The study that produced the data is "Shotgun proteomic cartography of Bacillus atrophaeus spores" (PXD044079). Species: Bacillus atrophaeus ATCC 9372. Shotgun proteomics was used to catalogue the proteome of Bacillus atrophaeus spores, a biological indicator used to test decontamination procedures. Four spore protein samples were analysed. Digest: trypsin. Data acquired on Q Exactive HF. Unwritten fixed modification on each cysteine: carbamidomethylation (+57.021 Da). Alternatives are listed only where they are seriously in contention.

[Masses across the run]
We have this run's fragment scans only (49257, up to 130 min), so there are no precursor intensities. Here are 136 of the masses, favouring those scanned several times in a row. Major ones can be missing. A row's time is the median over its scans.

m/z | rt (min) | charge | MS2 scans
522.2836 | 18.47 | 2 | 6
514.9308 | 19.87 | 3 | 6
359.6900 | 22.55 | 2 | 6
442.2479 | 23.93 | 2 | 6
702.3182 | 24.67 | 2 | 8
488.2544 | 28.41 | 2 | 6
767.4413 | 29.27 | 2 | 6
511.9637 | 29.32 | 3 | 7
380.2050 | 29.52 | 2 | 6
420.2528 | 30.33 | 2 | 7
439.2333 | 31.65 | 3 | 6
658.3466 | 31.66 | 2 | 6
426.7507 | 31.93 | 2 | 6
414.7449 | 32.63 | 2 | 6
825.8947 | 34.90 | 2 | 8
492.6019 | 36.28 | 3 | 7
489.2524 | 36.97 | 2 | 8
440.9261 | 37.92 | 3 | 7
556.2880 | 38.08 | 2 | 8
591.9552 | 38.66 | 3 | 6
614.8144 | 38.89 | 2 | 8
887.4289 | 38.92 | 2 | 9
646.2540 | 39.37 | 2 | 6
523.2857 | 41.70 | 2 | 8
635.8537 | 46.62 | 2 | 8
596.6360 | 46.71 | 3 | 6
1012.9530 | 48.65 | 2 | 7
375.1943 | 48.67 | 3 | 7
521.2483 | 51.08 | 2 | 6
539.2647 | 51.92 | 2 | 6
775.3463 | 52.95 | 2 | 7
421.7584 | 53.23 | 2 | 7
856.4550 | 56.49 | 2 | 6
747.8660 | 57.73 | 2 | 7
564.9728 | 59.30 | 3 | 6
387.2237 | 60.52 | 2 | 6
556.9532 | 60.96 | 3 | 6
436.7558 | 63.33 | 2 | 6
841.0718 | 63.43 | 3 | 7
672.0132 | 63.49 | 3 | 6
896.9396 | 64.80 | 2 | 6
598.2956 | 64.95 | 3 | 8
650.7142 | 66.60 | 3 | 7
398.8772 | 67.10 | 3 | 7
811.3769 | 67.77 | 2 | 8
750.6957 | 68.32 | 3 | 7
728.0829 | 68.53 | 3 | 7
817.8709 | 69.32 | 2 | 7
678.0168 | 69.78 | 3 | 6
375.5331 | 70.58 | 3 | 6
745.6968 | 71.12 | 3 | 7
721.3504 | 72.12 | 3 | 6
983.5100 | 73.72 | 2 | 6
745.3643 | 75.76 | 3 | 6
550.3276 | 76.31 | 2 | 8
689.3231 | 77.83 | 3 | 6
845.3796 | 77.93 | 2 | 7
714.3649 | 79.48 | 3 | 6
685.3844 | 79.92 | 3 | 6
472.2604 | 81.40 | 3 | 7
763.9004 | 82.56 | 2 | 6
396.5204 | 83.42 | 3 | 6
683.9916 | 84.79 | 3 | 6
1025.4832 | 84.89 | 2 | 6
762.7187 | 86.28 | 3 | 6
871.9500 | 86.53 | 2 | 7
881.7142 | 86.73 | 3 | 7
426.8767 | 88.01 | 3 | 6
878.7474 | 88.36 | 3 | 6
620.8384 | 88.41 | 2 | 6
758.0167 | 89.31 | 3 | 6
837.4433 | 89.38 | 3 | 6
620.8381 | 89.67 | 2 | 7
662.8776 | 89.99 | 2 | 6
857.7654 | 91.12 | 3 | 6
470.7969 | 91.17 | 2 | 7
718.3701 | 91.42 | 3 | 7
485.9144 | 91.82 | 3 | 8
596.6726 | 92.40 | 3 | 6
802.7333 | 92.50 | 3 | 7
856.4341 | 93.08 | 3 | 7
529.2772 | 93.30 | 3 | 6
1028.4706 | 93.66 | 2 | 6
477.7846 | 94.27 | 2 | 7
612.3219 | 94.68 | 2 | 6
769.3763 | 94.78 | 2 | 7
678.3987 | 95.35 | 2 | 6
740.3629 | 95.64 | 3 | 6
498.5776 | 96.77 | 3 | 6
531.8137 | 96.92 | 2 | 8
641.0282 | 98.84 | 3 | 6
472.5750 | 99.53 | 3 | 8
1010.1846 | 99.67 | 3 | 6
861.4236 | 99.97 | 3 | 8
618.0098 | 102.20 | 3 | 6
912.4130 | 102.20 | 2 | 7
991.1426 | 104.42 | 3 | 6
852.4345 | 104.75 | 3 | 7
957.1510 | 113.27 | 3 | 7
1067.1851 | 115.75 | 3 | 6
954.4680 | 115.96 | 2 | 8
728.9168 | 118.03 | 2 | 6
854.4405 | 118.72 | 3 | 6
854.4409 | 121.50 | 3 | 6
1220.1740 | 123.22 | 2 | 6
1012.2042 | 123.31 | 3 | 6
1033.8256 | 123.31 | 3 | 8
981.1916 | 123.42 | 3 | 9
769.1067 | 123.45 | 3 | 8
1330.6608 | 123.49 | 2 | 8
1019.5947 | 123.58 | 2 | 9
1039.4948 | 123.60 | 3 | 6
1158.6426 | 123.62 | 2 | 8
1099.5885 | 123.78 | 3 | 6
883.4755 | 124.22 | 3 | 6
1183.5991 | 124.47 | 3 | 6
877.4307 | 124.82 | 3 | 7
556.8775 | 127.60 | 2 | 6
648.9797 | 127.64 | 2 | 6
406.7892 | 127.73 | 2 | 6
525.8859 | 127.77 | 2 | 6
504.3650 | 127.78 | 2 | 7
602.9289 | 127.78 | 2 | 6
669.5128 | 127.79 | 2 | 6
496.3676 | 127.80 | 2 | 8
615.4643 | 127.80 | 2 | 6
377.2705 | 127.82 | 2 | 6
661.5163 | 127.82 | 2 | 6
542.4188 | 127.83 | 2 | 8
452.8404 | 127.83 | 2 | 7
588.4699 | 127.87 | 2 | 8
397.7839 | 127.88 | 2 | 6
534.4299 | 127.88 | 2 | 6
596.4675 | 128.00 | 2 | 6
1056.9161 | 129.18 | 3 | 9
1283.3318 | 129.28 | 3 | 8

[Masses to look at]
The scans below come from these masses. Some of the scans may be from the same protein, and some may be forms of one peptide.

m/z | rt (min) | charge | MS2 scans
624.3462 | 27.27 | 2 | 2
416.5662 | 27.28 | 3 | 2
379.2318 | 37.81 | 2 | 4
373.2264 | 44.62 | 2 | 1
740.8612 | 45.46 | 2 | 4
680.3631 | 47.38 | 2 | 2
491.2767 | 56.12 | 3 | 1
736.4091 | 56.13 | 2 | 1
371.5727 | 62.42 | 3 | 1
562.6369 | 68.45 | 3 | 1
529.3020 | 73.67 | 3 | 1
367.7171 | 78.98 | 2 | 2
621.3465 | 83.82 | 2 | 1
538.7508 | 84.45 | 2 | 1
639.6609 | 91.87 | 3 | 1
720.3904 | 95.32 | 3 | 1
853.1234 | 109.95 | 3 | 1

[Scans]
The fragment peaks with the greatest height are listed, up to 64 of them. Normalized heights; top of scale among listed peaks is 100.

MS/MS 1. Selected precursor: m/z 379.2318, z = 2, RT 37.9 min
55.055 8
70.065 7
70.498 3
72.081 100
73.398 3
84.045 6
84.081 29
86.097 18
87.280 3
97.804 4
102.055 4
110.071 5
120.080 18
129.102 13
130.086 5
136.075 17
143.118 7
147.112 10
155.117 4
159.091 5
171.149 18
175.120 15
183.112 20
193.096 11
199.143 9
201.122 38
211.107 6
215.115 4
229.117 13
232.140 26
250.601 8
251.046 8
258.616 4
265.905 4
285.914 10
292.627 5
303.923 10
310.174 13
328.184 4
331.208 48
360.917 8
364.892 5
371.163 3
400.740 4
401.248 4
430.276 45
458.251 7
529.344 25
Identified fragments: 72.081: V immonium | 84.045: E-H2O immonium | 102.055: a1 | 171.149: internal-VV-CO | 175.120: y1 | 199.143: internal-VV | 201.122: a2 | 211.107: b2-H2O | 215.115: y2-NH3 | 229.117: b2 | 232.140: y2 | 310.174: b3-H2O | 328.184: b3 | 331.208: y3 | 430.276: y4 | 529.344: y5
Proposed peptides:
1) EVVVVGR, very high

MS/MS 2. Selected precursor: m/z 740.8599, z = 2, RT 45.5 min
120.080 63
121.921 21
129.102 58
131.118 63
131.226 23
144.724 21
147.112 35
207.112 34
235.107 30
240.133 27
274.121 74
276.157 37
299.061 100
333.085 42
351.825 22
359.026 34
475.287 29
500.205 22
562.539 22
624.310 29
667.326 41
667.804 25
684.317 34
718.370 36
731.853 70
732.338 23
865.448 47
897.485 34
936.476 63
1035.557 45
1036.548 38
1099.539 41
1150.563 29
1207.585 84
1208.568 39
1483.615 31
Identified fragments: 120.080: F immonium | 129.102: y1-H2O | 147.112: y1 | 274.121: b2 | 276.157: y2 | 333.085: internal-CGD | 475.287: y4 | 667.804: b12++ | 684.317: y12++ | 718.370: y6 | 731.853: p-H2O++ | 732.338: p-NH3++ | 865.448: y7 | 936.476: y8 | 1035.557: y9 | 1150.563: y10 | 1207.585: y11
Proposed peptides:
1) LCGDVAFNEAKEK, very high

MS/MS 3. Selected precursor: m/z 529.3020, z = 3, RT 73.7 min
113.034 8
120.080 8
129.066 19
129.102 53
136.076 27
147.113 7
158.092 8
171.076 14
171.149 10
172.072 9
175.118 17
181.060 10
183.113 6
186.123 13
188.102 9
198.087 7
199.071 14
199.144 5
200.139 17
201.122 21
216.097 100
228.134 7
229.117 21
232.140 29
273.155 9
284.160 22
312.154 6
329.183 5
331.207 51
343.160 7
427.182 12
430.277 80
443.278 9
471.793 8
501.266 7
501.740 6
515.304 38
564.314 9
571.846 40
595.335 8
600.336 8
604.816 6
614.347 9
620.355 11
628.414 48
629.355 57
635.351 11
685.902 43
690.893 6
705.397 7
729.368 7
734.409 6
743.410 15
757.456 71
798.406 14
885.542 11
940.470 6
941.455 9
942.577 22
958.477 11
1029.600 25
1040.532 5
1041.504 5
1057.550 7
Compared with scan 1, this peptide measures about 828.44 Da heavier. Shared peaks include scan 1's y1, y2, y3 and y4. Shifted by that mass: scan 1's b2 to 1057.550 (b10 here).
Identified fragments: 158.092: y1-NH3 | 171.149: internal-VV-CO | 175.118: y1 | 183.113: internal-LS-H2O | 186.123: internal-GK | 188.102: a2 | 198.087: b2-H2O | 199.071: b2-NH3 | 199.144: internal-VV | 200.139: internal-NI-CO | 201.122: internal-LS | 216.097: b2 | 228.134: internal-NI | 229.117: internal-ID | 232.140: y2 | 273.155: internal-SGK | 312.154: b3-NH3 | 329.183: b3 | 331.207: y3 | 343.160: internal-NID | 427.182: b4-NH3 | 430.277: y4 | 443.278: y8++ | 471.793: y9++ | 515.304: y10++ | 571.846: y11++ | 620.355: y12-H2O++ | 628.414: y6 | 629.355: y12++ | 685.902: y13++ | 734.409: y14-NH3++ | 757.456: y7 | 885.542: y8 | 940.470: b9-H2O | 941.455: b9-NH3 | 942.577: y9 | 958.477: b9 | 1029.600: y10 | 1040.532: b10-NH3 | 1057.550: b10
Proposed peptides:
1) TNIDLSGKEVVVVGR, very high

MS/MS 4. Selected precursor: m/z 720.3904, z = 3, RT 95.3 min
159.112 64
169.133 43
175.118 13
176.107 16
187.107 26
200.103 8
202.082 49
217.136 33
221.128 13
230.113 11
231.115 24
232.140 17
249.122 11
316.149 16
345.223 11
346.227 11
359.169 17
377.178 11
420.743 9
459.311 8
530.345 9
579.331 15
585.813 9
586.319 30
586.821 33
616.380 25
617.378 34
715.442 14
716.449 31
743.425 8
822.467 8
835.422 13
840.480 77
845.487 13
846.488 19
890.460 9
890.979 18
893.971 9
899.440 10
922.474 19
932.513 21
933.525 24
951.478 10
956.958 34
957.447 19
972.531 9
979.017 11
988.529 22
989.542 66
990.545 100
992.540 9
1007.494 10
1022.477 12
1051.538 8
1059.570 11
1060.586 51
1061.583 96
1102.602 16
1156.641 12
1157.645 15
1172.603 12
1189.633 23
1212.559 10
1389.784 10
Identified fragments: 159.112: a2 | 187.107: b2 | 316.149: b3 | 420.743: y7++ | 743.425: y6 | 822.467: y7-H2O | 840.480: y7 | 1102.602: y9
Proposed peptides:
1) SVEINNLTSVYVPPIKEEK, high

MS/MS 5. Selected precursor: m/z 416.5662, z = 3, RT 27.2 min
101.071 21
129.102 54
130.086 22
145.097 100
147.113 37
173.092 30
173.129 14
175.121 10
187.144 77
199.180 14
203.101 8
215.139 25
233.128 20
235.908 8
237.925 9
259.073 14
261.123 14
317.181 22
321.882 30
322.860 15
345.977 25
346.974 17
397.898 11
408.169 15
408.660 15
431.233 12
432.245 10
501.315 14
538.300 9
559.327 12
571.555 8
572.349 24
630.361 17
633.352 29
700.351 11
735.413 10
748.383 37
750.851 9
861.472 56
Identified fragments: 129.102: y1-H2O | 130.086: y1-NH3 | 145.097: a2 | 147.113: y1 | 173.092: b2 | 187.144: internal-TI-CO | 215.139: internal-TI | 317.181: y6++ | 431.233: y8++ | 538.300: y10++ | 633.352: y6 | 748.383: y7 | 861.472: y8
Proposed peptides:
1) TATIIDGKETAK, high

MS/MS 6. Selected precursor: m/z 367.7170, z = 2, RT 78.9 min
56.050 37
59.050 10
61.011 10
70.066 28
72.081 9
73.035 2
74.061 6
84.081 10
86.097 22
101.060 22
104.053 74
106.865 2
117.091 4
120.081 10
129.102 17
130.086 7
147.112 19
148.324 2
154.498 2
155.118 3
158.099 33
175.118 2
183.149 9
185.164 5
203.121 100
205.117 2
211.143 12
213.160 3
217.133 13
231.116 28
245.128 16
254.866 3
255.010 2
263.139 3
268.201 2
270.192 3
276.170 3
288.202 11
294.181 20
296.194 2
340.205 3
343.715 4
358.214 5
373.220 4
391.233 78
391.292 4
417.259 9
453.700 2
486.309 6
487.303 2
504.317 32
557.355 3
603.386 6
Identified fragments: none made
Proposed peptides: no confident match

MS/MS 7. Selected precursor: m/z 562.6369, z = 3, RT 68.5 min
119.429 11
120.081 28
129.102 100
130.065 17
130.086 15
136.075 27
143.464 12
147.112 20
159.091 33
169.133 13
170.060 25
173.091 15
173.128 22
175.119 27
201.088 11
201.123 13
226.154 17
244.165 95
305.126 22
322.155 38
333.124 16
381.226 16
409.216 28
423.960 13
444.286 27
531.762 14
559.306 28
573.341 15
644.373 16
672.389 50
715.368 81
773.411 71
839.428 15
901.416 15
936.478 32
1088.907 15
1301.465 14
Identified fragments: 129.102: y1-H2O | 130.086: y1-NH3 | 147.112: y1 | 173.091: a2 | 201.088: b2 | 226.154: y2-H2O | 244.165: y2 | 444.286: y4 | 559.306: y5 | 672.389: y6 | 901.416: b9
Proposed peptides:
1) AEKPTSEASLLDTVPK, high

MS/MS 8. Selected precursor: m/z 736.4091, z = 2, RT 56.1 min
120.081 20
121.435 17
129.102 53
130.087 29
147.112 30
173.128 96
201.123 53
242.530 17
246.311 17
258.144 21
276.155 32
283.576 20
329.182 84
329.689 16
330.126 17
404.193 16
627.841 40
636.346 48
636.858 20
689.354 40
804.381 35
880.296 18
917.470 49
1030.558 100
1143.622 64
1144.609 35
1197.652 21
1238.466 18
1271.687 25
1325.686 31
Identified fragments: 129.102: y1-H2O | 130.087: y1-NH3 | 147.112: y1 | 173.128: a2 | 201.123: b2 | 258.144: y2-H2O | 276.155: y2 | 329.182: b3 | 627.841: y10-NH3++ | 636.346: y10++ | 689.354: y5 | 804.381: y6 | 917.470: y7 | 1030.558: y8 | 1143.622: y9 | 1271.687: y10 | 1325.686: b11
Proposed peptides:
1) TVQLLIDRQEEK, very high

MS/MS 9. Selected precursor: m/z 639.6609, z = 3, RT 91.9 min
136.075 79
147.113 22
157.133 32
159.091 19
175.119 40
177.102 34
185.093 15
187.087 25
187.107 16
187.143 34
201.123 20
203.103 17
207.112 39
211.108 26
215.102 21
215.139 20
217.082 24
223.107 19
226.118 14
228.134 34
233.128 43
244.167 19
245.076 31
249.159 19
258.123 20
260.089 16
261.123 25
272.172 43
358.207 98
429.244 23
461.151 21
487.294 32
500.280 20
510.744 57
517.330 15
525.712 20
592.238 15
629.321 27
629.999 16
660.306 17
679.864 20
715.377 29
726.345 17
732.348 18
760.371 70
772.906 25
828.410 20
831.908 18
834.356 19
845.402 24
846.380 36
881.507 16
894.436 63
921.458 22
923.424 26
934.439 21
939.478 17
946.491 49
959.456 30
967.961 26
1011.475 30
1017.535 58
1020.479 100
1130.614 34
Identified fragments: 147.113: y1 | 159.091: W immonium | 211.108: b2-NH3 | 228.134: b2 | 517.330: y4 | 946.491: y7 | 1017.535: y8 | 1130.614: y9
Proposed peptides:
1) VQDETDVLANWEEIKK, moderate
Likely co-fragmented peptide: AWPYMEVEPR (2+, m/z 639.30): 175.119: y1 | 258.123: b2 | 272.172: y2 | 500.280: y4 | 629.321: y5 | 923.424: y7 | 1020.479: y8

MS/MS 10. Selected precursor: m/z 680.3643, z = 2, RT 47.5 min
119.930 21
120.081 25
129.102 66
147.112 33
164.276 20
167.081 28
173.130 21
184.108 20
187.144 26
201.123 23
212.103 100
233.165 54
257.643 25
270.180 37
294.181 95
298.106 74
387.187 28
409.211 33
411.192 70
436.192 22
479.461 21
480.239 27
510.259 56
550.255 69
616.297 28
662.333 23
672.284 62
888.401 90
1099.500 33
Identified fragments: none made
Proposed peptides: not identified

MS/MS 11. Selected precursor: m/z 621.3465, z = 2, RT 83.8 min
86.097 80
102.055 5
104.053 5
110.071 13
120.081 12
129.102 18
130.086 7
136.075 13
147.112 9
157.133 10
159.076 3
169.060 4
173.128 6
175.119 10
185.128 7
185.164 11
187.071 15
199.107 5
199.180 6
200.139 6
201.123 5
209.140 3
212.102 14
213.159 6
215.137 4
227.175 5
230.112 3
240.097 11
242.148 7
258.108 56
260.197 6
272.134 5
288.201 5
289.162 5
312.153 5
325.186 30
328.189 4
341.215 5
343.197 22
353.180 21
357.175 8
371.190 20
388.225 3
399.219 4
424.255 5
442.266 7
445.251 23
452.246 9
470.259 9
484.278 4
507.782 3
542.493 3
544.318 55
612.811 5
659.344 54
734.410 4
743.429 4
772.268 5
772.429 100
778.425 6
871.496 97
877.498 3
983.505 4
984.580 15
Identified fragments: 86.097: L/I immonium | 102.055: a1 | 157.133: internal-AI-CO | 159.076: a2 | 169.060: b2-H2O | 175.119: y1 | 185.128: internal-AI | 185.164: internal-IV-CO | 187.071: b2 | 213.159: internal-IV | 230.112: a3 | 240.097: b3-H2O | 242.148: internal-GAI | 258.108: b3 | 272.134: y2-NH3 | 289.162: y2 | 341.215: internal-GAIV | 343.197: a4 | 353.180: b4-H2O | 371.190: b4 | 388.225: y3 | 442.266: a5 | 445.251: y4 | 452.246: b5-H2O | 470.259: b5 | 484.278: y9-NH3++ | 544.318: y5 | 659.344: y6 | 772.429: y7 | 871.496: y8 | 984.580: y9
Proposed peptides:
1) EGAIVIDVGVNR, very high

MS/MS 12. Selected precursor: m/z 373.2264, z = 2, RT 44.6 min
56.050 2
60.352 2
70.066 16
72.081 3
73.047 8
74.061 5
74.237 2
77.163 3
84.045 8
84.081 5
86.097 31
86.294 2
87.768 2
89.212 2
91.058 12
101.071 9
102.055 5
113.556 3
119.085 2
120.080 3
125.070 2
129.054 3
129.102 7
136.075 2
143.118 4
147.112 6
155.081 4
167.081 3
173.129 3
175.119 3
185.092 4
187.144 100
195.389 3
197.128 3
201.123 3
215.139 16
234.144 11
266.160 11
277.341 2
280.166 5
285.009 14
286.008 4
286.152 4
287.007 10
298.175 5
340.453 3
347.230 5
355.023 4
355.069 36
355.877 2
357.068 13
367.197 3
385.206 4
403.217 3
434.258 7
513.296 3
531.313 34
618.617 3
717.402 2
Identified fragments: 70.066: P immonium | 74.061: a1 | 84.081: K-NH3 immonium | 86.097: L/I immonium | 129.102: y1-H2O | 147.112: y1 | 167.081: internal-PS-H2O | 173.129: internal-SL-CO | 185.092: internal-PS | 187.144: a2 | 197.128: b2-H2O | 201.123: internal-SL | 215.139: b2 | 234.144: y2 | 266.160: y5++ | 280.166: internal-LPS-H2O | 298.175: internal-LPS | 347.230: y3 | 385.206: internal-PSLS | 434.258: y4 | 531.313: y5
Proposed peptides:
1) TLPSLSK, very high

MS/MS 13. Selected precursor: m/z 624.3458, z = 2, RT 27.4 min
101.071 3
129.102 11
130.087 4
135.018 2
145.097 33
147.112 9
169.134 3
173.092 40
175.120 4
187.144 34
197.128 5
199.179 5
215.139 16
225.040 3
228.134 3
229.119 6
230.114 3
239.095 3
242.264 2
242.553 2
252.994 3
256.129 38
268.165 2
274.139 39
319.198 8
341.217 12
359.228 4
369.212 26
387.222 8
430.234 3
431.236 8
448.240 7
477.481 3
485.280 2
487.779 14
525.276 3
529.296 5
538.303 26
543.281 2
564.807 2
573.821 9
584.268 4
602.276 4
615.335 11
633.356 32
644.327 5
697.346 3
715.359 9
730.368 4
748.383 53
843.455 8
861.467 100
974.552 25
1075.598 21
Same neutral mass as scan 5, in a different charge state and at about the same time. Shared peaks include that scan's b2, y1, y6, y7, y8, y8++ and y10++.
Identified fragments: 129.102: y1-H2O | 130.087: y1-NH3 | 145.097: a2 | 147.112: y1 | 173.092: b2 | 187.144: internal-TI-CO | 197.128: internal-TI-H2O | 215.139: internal-TI | 229.119: internal-ID | 256.129: b3-H2O | 274.139: b3 | 319.198: y3 | 359.228: a4 | 369.212: b4-H2O | 387.222: b4 | 430.234: y4-H2O | 431.236: y8++ | 448.240: y4 | 487.779: y9++ | 529.296: y10-H2O++ | 538.303: y10++ | 573.821: y11++ | 615.335: b6 | 633.356: y6 | 730.368: y7-H2O | 748.383: y7 | 843.455: y8-H2O | 861.467: y8 | 974.552: y9 | 1075.598: y10
Proposed peptides:
1) TATIIDGKETAK, very high

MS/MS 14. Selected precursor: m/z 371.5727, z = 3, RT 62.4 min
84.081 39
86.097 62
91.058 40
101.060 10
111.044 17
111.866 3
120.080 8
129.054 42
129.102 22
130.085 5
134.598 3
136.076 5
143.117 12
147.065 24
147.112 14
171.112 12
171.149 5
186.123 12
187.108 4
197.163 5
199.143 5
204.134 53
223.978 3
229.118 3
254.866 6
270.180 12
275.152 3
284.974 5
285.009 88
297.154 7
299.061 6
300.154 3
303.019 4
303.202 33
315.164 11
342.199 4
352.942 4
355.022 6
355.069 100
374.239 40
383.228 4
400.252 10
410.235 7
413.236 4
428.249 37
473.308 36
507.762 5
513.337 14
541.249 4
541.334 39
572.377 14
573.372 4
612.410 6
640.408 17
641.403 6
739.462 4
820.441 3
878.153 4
Identified fragments: 84.081: K-NH3 immonium | 86.097: L/I immonium | 129.102: y1-H2O | 130.085: y1-NH3 | 143.117: internal-VA-CO | 147.112: y1 | 171.112: internal-VA | 171.149: internal-VV-CO | 186.123: y2-H2O | 187.108: y2-NH3 | 199.143: internal-VV | 204.134: y2 | 229.118: internal-DI | 270.180: internal-VVA | 297.154: b3-H2O | 300.154: internal-ADI | 303.202: y3 | 315.164: b3 | 342.199: internal-DIL | 374.239: y4 | 400.252: a4 | 410.235: b4-H2O | 413.236: internal-ADIL | 428.249: b4 | 473.308: y5 | 513.337: a5 | 541.334: b5 | 572.377: y6 | 612.410: a6 | 640.408: b6 | 739.462: b7
Proposed peptides:
1) KADILVVAVGK, very high

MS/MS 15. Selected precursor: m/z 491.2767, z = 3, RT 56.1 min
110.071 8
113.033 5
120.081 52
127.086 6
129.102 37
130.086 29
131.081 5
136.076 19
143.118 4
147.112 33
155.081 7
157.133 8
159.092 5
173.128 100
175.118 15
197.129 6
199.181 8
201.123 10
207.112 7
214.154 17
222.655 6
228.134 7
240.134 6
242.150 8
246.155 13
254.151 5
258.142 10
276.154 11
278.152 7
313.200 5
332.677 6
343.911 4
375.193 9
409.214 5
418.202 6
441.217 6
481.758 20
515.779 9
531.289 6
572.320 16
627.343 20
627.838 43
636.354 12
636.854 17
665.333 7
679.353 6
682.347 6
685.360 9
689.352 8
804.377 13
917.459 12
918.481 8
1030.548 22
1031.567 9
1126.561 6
Same neutral mass as scan 8, in a different charge state and at about the same time. The peaks in common include scan 8's b2, y1, y2, y5, y6, y7, y8 and y10++.
Identified fragments: 129.102: y1-H2O | 130.086: y1-NH3 | 147.112: y1 | 173.128: a2 | 201.123: b2 | 214.154: internal-QL-CO | 228.134: internal-VQ | 242.150: internal-QL | 258.142: y2-H2O | 276.154: y2 | 515.779: y8++ | 572.320: y9++ | 627.343: y10-H2O++ | 627.838: y10-NH3++ | 636.354: y10++ | 636.854: y10++ isotope | 689.352: y5 | 804.377: y6 | 917.459: y7 | 1030.548: y8
Proposed peptides:
1) TVQLLIDRQEEK, very high

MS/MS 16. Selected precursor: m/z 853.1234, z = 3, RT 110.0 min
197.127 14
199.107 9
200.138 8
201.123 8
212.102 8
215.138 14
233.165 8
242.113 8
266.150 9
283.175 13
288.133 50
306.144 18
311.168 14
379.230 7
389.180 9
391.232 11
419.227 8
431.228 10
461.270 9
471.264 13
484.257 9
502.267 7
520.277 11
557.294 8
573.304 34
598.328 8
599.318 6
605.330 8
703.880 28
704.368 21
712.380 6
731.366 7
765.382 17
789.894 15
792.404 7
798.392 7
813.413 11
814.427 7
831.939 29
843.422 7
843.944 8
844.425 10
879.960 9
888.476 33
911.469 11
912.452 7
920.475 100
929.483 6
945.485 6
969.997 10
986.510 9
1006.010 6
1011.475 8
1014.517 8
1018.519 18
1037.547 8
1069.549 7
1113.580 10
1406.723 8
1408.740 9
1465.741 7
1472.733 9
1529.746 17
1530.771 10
Identified fragments: 212.102: internal-PGG | 288.133: b3-H2O | 306.144: b3 | 311.168: internal-VPGG | 391.232: a4 | 419.227: b4 | 461.270: y4 | 502.267: b5-H2O | 520.277: b5 | 598.328: y5 | 599.318: b6-H2O | 765.382: y14++ | 888.476: y18-CH4SO++ | 911.469: y8-H2O | 912.452: y8-NH3 | 920.475: y18++ | 929.483: y8 | 969.997: y19++ | 1018.519: y20++ | 1472.733: y13
Proposed peptides:
1) ASFITPVPGGVGPMTITM(ox)LAHNTVK via the M+2 peak, high

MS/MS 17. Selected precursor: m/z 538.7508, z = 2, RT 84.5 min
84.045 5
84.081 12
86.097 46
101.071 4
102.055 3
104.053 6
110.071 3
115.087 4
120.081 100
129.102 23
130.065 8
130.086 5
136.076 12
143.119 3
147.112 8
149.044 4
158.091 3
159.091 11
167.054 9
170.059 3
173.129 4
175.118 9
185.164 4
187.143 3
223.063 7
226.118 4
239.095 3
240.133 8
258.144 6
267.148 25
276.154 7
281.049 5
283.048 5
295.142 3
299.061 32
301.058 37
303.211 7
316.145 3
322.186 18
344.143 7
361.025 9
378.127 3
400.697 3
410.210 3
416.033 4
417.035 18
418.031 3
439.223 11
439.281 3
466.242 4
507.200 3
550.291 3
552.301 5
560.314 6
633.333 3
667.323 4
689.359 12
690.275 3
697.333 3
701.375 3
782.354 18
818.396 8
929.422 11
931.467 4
Identified fragments: 84.045: E-H2O immonium | 84.081: K-NH3 immonium | 86.097: L/I immonium | 102.055: E immonium | 120.081: F immonium | 129.102: y1-H2O | 130.086: y1-NH3 | 136.076: Y immonium | 147.112: y1 | 258.144: y2-H2O | 267.148: a2 | 276.154: y2 | 295.142: b2 | 344.143: internal-DDI | 378.127: internal-FDD | 552.301: y4 | 667.323: y5 | 782.354: y6 | 929.422: y7
Proposed peptides:
1) FFDDIYEK, very high

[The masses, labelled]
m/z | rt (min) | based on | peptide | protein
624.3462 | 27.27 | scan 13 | TATIIDGKETAK | folD
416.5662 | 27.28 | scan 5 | TATIIDGKETAK | folD
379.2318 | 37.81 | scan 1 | EVVVVGR | folD
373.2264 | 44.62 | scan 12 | TLPSLSK | Fusion methylase and nucleotide pyrophosphohydrolase (A0ABM5M3G4)
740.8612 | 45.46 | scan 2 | LCGDVAFNEAKEK | folD
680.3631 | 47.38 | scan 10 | no label | -
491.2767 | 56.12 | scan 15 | TVQLLIDRQEEK | Fusion methylase and nucleotide pyrophosphohydrolase (A0ABM5M3G4)
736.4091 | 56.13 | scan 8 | TVQLLIDRQEEK | Fusion methylase and nucleotide pyrophosphohydrolase (A0ABM5M3G4)
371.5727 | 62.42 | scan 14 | KADILVVAVGK | folD
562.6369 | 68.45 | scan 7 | AEKPTSEASLLDTVPK | Fusion methylase and nucleotide pyrophosphohydrolase (A0ABM5M3G4)
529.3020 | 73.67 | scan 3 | TNIDLSGKEVVVVGR | folD
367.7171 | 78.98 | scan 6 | no label | -
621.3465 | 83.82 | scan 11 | EGAIVIDVGVNR | folD
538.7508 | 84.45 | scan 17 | FFDDIYEK | Fusion methylase and nucleotide pyrophosphohydrolase (A0ABM5M3G4)
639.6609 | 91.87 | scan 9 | VQDETDVLANWEEIKK (uncertain) | Fusion methylase and nucleotide pyrophosphohydrolase (A0ABM5M3G4), if the peptide is right
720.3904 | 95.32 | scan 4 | SVEINNLTSVYVPPIKEEK | Fusion methylase and nucleotide pyrophosphohydrolase (A0ABM5M3G4)
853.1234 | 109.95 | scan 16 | ASFITPVPGGVGPMTITM(ox)LAHNTVK via the M+2 peak | folD

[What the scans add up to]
- Scans 1, 2, 3, 5, 11, 13, 14 and 16: 7 peptides of Bifunctional protein FolD (folD, A0ABN3ZBN6). These scans cover residues 2-13, 152-166, 201-211, 222-233 and 239-276 of its 283 residues.
- Scans 4, 7, 8, 12, 15 and 17: 5 peptides of Fusion methylase and nucleotide pyrophosphohydrolase (BATR1942_18900, A0ABM5M3G4). These scans cover residues 54-61, 99-110, 209-227 and 349-371 of its 495 residues. Scan 9 may belong here too.